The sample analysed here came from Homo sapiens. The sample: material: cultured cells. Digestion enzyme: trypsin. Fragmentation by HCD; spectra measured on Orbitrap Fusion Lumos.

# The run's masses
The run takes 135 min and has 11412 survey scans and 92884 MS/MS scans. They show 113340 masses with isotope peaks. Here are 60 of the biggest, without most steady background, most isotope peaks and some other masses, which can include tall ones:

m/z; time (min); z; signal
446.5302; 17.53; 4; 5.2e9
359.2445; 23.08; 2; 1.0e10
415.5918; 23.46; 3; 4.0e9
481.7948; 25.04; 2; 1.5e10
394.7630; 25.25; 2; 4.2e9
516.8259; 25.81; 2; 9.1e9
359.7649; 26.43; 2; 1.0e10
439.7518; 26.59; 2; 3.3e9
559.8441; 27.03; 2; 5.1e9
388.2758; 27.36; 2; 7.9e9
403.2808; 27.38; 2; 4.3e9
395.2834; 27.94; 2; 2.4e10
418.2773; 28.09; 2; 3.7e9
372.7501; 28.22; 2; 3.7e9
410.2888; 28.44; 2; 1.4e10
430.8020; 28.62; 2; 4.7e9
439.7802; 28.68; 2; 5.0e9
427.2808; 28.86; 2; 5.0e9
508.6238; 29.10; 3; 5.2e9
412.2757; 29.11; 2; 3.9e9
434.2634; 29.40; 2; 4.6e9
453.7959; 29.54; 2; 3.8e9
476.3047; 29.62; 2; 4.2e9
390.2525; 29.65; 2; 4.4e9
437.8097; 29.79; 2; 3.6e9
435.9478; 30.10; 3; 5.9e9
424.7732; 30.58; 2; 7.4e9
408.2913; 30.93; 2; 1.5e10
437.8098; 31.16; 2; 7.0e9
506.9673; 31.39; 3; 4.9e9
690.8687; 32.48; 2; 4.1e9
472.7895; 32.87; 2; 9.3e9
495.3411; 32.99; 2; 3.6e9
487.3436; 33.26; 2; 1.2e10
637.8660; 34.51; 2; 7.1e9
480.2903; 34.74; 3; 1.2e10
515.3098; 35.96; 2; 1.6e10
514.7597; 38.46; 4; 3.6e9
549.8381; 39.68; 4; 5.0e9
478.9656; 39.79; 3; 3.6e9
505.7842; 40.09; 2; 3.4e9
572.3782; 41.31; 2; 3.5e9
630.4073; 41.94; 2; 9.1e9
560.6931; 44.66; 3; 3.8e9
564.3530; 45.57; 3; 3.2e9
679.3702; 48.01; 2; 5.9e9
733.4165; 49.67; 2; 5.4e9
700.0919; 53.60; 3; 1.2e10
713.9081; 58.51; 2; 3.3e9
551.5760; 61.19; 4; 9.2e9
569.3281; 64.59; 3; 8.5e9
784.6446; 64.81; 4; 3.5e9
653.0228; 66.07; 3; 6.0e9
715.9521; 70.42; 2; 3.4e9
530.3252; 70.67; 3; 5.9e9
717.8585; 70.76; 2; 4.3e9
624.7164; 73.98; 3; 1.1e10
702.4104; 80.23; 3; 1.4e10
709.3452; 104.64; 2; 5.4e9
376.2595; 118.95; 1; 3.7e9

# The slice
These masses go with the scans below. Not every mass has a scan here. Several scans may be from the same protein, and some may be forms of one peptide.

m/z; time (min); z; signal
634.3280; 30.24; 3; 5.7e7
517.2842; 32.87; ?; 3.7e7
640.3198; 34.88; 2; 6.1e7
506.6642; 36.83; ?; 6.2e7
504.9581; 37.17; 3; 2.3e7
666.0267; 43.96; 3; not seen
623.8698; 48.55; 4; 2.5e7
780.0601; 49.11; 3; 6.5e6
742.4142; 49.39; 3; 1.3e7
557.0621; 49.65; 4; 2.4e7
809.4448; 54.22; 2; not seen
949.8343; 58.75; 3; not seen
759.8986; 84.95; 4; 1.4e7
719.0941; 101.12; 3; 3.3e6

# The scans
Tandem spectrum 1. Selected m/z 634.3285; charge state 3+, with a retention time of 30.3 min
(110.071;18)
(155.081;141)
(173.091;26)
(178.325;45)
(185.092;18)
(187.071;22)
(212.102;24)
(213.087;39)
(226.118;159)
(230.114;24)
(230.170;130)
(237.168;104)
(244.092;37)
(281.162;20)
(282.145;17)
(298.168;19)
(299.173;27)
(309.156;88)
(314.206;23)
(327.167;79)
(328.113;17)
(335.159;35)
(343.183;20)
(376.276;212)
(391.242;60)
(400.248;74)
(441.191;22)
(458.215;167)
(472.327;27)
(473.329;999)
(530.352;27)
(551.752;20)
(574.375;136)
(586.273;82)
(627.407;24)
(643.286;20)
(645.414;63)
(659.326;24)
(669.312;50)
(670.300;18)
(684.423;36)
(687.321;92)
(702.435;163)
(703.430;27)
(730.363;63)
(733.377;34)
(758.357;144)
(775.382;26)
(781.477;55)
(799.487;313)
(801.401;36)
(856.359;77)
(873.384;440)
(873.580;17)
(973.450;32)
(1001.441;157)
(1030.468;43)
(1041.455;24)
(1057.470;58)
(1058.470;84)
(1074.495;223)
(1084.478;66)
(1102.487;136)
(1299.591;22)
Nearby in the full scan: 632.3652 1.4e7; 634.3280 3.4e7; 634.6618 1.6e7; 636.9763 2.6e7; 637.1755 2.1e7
Interpretation: RWDQTADQTPGATPK[TMT6plex] (secure, 99%)
Peak identities:
376.276 y1
473.329 y2
237.168 y2^2+
574.375 y3
645.414 y4
702.435 y5
799.487 y6
400.248 y6^2+
458.215 b3
586.273 b4
687.321 b5
758.357 b6
873.384 b7
1001.441 b8
1102.487 b9
551.752 b9^2+
627.407 y4-H2O
314.206 y4-H2O^2+
684.423 y5-H2O
781.477 y6-H2O
391.242 y6-H2O^2+
441.191 b3-NH3
669.312 b5-H2O
670.300 b5-NH3
335.159 b5-H2O^2+
856.359 b7-NH3
1084.478 b9-H2O
659.326 a5
730.363 a6
973.450 a8
1074.495 a9
155.081 PG internal
173.091 TA internal
187.071 AD internal
212.102 QT-H2O internal
226.118 PGA internal
230.114 QT internal
244.092 DQ internal
309.156 QTP-H2O internal
327.167 QTP internal
230.170 intact tag

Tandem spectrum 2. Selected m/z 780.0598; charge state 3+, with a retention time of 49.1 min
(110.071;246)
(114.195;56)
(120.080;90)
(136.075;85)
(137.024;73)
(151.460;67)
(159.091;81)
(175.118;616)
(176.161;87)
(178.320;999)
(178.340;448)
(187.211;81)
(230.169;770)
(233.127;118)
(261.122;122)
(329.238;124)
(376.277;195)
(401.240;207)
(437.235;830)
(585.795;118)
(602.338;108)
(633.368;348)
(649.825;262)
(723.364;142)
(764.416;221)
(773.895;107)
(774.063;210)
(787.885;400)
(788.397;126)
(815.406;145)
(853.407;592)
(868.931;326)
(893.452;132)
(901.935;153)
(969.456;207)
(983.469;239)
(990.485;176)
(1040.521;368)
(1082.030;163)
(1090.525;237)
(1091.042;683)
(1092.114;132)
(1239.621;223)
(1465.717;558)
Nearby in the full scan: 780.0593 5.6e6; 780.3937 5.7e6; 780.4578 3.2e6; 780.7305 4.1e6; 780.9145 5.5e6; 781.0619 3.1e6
Interpretation: EK[TMT6plex]DRDPEAQFEMPYVVR (secure, 99%)
Peak identities:
175.118 y1
633.368 y5
764.416 y6
893.452 y7
1040.521 y8
1239.621 y10
1465.717 y12
868.931 y14^2+
602.338 b3
437.235 b5^2+
585.795 b8^2+
649.825 b9^2+
723.364 b10^2+
787.885 b11^2+
853.407 b12^2+
901.935 b13^2+
983.469 b14^2+
774.063 precursor-H2O^3+
233.127 PY-CO internal
261.122 PY internal
120.080 imm F
136.075 imm Y
230.169 intact tag

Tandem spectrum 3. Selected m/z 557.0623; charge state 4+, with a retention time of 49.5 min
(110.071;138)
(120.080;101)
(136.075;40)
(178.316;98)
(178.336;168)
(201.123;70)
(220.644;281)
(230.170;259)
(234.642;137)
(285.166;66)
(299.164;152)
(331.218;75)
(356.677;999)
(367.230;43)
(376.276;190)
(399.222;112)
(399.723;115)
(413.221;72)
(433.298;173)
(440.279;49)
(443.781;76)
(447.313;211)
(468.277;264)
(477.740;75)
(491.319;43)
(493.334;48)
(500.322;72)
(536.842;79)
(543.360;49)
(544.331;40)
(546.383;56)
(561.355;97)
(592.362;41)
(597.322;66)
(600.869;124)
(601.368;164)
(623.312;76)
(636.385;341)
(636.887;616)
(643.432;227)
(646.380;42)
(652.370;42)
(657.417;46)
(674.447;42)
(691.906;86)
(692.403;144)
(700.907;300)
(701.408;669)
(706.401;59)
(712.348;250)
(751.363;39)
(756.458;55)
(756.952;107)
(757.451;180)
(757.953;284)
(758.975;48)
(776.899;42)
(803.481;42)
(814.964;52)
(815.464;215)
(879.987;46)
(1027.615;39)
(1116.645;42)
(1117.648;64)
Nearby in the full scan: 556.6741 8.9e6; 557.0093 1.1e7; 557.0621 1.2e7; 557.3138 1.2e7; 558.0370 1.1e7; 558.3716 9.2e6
Interpretation: [TMT6plex]-THEDIEAQIREIQGK[TMT6plex] (secure, 99%)
Peak identities:
376.276 y1
433.298 y2
561.355 y3
674.447 y4
803.481 y5
536.842 y7^2+
600.869 y8^2+
636.385 y9^2+
700.907 y10^2+
757.451 y11^2+
814.964 y12^2+
331.218 b1
468.277 b2
234.642 b2^2+
597.322 b3
299.164 b3^2+
712.348 b4
356.677 b4^2+
413.221 b5^2+
477.740 b6^2+
544.331 y3-NH3
657.417 y4-NH3
691.906 y10-H2O^2+
440.279 a2
110.071 imm H
230.170 intact tag
601.368 y8^2+ isotope
692.403 y10-H2O^2+ isotope
757.953 y11^2+ isotope

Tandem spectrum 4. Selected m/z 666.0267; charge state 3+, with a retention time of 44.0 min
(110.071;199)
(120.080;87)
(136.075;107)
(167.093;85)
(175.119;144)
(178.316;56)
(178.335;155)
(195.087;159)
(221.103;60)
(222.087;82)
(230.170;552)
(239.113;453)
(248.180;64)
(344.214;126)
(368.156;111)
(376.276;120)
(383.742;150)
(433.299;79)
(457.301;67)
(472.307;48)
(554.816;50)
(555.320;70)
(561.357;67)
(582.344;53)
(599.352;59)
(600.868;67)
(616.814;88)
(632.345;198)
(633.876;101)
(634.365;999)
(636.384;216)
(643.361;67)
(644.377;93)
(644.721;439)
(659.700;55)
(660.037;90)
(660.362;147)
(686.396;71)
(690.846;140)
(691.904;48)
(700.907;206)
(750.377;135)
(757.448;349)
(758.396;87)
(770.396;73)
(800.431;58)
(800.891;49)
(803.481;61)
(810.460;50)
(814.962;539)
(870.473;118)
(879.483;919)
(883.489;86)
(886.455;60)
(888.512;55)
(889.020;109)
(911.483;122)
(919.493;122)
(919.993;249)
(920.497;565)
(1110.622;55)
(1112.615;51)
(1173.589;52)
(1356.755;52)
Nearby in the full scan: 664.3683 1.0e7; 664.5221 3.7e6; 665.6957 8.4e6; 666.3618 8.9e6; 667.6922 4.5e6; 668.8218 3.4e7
Compared with scan 3, this peptide measures about 229.16 Da lighter. The peaks in common include that scan's y2, y3, y5, y8^2+, y9^2+, y10^2+, y11^2+ and y12^2+. Shifted by that mass: that scan's b2 to 239.113, b3 to 368.156.
Interpretation: THEDIEAQIREIQGK[TMT6plex] (secure, 99%)
Peak identities:
376.276 y1
433.299 y2
561.357 y3
803.481 y5
600.868 y8^2+
636.384 y9^2+
700.907 y10^2+
757.448 y11^2+
814.962 y12^2+
879.483 y13^2+
632.345 y14^3+
239.113 b2
368.156 b3
691.904 y10-H2O^2+
870.473 y13-H2O^2+
221.103 b2-H2O
110.071 imm H
230.170 intact tag

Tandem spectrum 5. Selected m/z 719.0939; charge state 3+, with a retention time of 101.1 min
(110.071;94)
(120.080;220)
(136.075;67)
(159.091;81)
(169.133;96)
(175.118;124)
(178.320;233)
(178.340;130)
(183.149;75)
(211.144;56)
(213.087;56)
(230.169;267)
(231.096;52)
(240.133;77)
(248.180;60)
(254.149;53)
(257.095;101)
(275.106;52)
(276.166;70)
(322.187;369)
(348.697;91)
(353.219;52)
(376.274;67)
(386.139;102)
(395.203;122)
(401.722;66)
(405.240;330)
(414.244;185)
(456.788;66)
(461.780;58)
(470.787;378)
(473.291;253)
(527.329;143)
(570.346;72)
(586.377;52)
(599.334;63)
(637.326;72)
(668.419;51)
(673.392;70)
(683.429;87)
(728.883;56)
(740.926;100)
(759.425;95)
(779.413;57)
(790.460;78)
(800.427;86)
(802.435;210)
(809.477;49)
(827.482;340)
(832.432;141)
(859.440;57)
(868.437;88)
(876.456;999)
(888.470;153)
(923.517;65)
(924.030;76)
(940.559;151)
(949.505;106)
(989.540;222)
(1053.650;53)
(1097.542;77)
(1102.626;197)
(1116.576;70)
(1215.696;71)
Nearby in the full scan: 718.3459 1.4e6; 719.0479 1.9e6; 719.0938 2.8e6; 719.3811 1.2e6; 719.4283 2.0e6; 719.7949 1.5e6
Interpretation: K[TMT6plex]DPLSGLLLLPAALEGYR (probable, 95%); else [TMT6plex]-KDPLSGLLLLPAALEGYR (outside chance, 5%)
Too few site-determining ions to place the modification firmly.
Peak identities under the best match:
175.118 y1
395.203 y3
637.326 y5
876.456 y8
989.540 y9
1102.626 y10
473.291 b2
570.346 b3
683.429 b4
827.482 b6
414.244 b6^2+
940.559 b7
470.787 b7^2+
1053.650 b8
527.329 b8^2+
809.477 b6-H2O
405.240 b6-H2O^2+
461.780 b7-H2O^2+
183.149 PL-CO internal
211.144 PL internal
213.087 DP internal
240.133 PAA internal
353.219 LPAA internal
136.075 imm Y
230.169 intact tag

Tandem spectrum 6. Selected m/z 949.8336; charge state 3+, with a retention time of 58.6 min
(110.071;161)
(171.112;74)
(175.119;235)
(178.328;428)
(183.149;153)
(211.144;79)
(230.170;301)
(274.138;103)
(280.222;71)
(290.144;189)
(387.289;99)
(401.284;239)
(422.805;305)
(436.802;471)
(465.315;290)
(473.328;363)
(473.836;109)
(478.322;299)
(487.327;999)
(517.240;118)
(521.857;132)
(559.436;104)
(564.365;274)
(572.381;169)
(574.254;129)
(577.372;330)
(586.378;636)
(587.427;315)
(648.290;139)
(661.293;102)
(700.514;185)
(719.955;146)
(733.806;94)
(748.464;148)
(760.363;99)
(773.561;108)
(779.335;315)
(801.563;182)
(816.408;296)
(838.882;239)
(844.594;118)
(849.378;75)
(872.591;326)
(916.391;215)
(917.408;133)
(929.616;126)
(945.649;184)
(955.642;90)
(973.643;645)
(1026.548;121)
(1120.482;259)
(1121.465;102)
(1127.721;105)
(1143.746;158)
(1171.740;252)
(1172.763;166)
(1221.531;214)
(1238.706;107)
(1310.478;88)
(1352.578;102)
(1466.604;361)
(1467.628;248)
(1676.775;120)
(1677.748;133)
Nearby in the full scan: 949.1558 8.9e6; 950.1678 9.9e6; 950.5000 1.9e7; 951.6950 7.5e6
Interpretation: [TMT6plex]-K[TMT6plex]LTATPTPLGGMTGFHMQTEDR (secure, 99%)
Peak identities:
175.119 y1
290.144 y2
648.290 y5
779.335 y6
916.391 y7
1120.482 y9
1221.531 y10
1352.578 y11
1466.604 y13
733.806 y13^2+
1676.775 y15
838.882 y15^2+
587.427 b1
700.514 b2
801.563 b3
401.284 b3^2+
872.591 b4
436.802 b4^2+
973.643 b5
487.327 b5^2+
1171.740 b7
586.378 b7^2+
719.955 b10^2+
748.464 b11^2+
955.642 b5-H2O
478.322 b5-H2O^2+
577.372 b7-H2O^2+
559.436 a1
773.561 a3
945.649 a5
1143.746 a7
171.112 LG internal
183.149 PL-CO internal
211.144 PL internal
274.138 TAT internal
110.071 imm H
230.170 intact tag

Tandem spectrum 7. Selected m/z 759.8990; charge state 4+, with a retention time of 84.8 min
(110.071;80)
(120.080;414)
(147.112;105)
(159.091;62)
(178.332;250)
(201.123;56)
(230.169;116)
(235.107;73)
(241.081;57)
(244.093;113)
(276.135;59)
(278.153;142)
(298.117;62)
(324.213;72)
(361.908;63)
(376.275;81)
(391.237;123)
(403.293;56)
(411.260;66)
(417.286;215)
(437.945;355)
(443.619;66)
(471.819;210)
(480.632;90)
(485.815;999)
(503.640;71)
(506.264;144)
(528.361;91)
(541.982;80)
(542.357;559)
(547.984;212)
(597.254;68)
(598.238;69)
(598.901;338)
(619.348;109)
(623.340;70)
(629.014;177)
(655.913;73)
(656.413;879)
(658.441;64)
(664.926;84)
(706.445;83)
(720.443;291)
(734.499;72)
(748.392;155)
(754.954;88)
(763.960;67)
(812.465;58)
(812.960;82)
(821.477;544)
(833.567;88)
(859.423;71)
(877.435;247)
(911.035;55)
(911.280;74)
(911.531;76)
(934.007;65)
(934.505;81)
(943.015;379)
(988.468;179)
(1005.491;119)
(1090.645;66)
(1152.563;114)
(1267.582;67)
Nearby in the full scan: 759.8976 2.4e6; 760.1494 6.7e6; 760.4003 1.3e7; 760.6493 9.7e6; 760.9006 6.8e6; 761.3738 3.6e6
Interpretation: not identified

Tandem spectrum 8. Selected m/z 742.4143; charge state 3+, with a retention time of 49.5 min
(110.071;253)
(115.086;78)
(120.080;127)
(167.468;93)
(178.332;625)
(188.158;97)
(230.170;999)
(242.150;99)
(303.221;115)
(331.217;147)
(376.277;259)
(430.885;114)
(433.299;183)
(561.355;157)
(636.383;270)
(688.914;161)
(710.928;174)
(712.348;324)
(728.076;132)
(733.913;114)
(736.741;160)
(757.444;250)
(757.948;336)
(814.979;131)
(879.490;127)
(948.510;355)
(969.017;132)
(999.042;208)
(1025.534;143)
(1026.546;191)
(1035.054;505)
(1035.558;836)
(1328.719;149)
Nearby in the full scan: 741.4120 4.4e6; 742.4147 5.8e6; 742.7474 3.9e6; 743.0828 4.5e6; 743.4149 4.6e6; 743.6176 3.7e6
The same neutral mass as scan 3, in a different charge state and at about the same time. Shared peaks include scan 3's b1, b4, y1, y2, y3, y9^2+ and y11^2+.
Interpretation: [TMT6plex]-THEDIEAQIREIQGK[TMT6plex] (secure, 99%)
Peak identities:
376.277 y1
433.299 y2
561.355 y3
636.383 y9^2+
757.444 y11^2+
879.490 y13^2+
331.217 b1
712.348 b4
303.221 a1
736.741 precursor-NH3^3+
110.071 imm H
230.170 intact tag
757.948 y11^2+ isotope

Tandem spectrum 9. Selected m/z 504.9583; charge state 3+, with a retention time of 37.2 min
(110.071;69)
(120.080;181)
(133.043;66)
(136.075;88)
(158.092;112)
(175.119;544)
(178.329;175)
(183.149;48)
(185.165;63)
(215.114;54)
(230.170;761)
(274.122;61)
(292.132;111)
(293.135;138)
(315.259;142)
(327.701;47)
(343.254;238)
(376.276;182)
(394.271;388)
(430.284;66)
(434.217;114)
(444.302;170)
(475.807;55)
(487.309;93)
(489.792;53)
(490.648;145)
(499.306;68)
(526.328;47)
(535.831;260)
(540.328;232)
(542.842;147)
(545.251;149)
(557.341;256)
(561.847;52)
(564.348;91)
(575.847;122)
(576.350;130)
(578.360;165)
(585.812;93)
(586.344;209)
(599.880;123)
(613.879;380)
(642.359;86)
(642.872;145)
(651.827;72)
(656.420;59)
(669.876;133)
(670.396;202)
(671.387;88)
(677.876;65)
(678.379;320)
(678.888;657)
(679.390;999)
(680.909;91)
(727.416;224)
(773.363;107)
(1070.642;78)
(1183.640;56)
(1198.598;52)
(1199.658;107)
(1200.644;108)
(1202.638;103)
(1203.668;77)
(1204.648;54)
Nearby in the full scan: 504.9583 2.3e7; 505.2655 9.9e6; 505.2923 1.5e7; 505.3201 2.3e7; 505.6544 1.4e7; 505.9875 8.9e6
Interpretation: [TMT6plex]-LSYK[TMT6plex]EAMGR (secure, 99%)
Peak identities:
175.119 y1
434.217 y4
585.812 y8^2+
343.254 b1
430.284 b2
475.807 b4^2+
540.328 b5^2+
575.847 b6^2+
669.876 b8^2+
158.092 y1-NH3
215.114 y2-NH3
545.251 y5-H2O
315.259 a1
136.075 imm Y
230.170 intact tag
576.350 b6^2+ isotope

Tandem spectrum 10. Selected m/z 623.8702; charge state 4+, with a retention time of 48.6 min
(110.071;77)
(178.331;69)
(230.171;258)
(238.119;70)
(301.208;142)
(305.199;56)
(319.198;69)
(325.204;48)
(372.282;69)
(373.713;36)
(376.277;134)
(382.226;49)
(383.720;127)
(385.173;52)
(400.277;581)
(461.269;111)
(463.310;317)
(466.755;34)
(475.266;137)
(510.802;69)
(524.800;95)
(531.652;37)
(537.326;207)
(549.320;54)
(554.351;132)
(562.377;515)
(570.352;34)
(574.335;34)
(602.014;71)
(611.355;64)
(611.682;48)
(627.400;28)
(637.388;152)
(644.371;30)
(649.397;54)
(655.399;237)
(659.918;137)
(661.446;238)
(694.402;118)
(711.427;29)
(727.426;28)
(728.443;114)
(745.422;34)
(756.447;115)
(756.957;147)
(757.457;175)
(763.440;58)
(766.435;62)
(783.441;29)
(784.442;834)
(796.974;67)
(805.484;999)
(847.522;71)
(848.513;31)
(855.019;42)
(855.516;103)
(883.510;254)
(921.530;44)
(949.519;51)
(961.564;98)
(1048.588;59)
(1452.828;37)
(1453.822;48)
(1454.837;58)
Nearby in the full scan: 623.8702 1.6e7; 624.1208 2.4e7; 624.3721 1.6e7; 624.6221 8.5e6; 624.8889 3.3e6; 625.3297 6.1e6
Interpretation: [TMT6plex]-AVPGTEVPGHK[TMT6plex]NWVVSK[TMT6plex] (secure, 99%)
Peak identities:
376.277 y1
463.310 y2
562.377 y3
661.446 y4
847.522 y5
961.564 y6
659.918 y7^2+
728.443 y8^2+
756.957 y9^2+
805.484 y10^2+
537.326 y10^3+
855.019 y11^2+
570.352 y11^3+
301.208 b1
400.277 b2
554.351 b4
655.399 b5
784.442 b6
883.510 b7
549.320 b12^3+
644.371 b14^3+
796.974 y10-NH3^2+
637.388 b5-H2O
766.435 b6-H2O
757.457 b11-H2O^2+
372.282 a2
627.400 a5
756.447 a6
855.516 a7
385.173 PGTE internal
649.397 PGHK[TMT6plex] internal
763.440 PGHK[TMT6plex]N internal
949.519 PGHK[TMT6plex]NW internal
110.071 imm H
230.171 intact tag

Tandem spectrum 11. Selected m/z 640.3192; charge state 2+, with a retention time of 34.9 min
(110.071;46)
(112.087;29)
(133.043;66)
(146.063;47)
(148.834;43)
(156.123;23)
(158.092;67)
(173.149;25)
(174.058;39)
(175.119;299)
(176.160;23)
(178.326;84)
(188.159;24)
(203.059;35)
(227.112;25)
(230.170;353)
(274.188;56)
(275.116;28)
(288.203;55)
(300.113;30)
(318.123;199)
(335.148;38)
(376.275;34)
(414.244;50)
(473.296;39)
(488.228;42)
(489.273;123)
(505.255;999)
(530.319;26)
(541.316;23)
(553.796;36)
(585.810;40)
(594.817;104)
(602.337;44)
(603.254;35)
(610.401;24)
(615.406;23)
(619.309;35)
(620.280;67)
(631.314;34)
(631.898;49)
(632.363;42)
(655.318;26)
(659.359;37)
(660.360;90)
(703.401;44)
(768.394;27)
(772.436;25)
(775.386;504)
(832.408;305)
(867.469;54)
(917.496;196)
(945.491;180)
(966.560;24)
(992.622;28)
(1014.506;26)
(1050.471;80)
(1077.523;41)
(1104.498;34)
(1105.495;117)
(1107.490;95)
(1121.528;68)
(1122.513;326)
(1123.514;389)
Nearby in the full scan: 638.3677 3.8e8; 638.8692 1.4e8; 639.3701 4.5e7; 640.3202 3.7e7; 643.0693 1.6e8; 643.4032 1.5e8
Interpretation: [Acetyl]-MEK[TMT6plex]DGLC[Carbamidomethyl]R (secure, 99%)
Peak identities:
175.119 y1
335.148 y2
505.255 y4
620.280 y5
489.273 y6^2+
553.796 y7^2+
174.058 b1
660.360 b3
775.386 b4
832.408 b5
945.491 b6
158.092 y1-NH3
318.123 y2-NH3
488.228 y4-NH3
603.254 y5-NH3
146.063 a1
632.363 a3
917.496 a6
631.314 precursor-H2O^2+
602.337 EK[TMT6plex]D internal
659.359 EK[TMT6plex]DG internal
112.087 imm R-NH3
133.043 imm C(cam)
230.170 intact tag

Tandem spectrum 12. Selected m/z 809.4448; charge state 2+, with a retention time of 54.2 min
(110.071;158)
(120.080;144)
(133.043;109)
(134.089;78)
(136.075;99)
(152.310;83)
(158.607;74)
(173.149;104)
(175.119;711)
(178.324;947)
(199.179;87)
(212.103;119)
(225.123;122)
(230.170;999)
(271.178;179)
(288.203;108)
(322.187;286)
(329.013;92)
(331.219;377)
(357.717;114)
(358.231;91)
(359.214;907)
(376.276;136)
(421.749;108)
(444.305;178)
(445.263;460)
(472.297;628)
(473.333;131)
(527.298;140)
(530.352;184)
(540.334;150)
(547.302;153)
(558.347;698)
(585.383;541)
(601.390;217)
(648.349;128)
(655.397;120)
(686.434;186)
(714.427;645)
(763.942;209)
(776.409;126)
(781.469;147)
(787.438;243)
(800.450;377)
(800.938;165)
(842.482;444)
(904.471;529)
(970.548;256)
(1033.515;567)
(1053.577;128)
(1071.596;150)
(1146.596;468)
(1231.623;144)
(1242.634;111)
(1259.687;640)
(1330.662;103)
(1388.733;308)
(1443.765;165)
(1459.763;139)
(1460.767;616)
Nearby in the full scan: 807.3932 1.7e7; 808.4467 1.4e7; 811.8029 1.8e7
Interpretation: [TMT6plex]-ELLEQQTC[Carbamidomethyl]VLR (secure, 99%)
Peak identities:
175.119 y1
288.203 y2
547.302 y4
648.349 y5
776.409 y6
904.471 y7
1033.515 y8
1146.596 y9
1259.687 y10
359.214 b1
472.297 b2
585.383 b3
714.427 b4
842.482 b5
970.548 b6
1071.596 b7
1231.623 b8
1443.765 b10
271.178 y2-NH3
1053.577 b7-H2O
331.219 a1
444.305 a2
686.434 a4
800.450 precursor-H2O^2+
800.938 precursor-NH3^2+
133.043 imm C(cam)
230.170 intact tag

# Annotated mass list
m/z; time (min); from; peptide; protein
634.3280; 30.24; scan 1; RWDQTADQTPGATPK[TMT6plex]; SF3B1
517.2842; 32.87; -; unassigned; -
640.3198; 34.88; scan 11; [Acetyl]-MEK[TMT6plex]DGLC[Carbamidomethyl]R; CDK6
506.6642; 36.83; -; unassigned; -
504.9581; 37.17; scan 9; [TMT6plex]-LSYK[TMT6plex]EAMGR; EVPL
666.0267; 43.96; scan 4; THEDIEAQIREIQGK[TMT6plex]; SF3B1
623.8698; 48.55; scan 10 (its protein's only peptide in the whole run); [TMT6plex]-AVPGTEVPGHK[TMT6plex]NWVVSK[TMT6plex]; NOL8 (rests on one peptide)
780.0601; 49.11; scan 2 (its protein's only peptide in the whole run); EK[TMT6plex]DRDPEAQFEMPYVVR; PRMT5 (rests on one peptide)
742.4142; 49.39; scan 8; [TMT6plex]-THEDIEAQIREIQGK[TMT6plex]; SF3B1
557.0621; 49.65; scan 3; [TMT6plex]-THEDIEAQIREIQGK[TMT6plex]; SF3B1
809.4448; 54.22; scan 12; [TMT6plex]-ELLEQQTC[Carbamidomethyl]VLR; EVPL
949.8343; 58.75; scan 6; [TMT6plex]-K[TMT6plex]LTATPTPLGGMTGFHMQTEDR; SF3B1
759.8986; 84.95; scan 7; unassigned; -
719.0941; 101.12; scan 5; K[TMT6plex]DPLSGLLLLPAALEGYR (site uncertain); EVPL

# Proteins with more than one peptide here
- Scans 1, 3, 4, 6 and 8: 3 peptides of Splicing factor 3B subunit 1 (SF3B1, O75533). These scans cover residues 7-21, 199-213 and 430-451 of its 1304 residues.
- Scans 5, 9 and 12: 3 peptides of Envoplakin (EVPL, Q92817). These scans cover residues 681-691, 1991-1999 and 2002-2019 of its 2033 residues.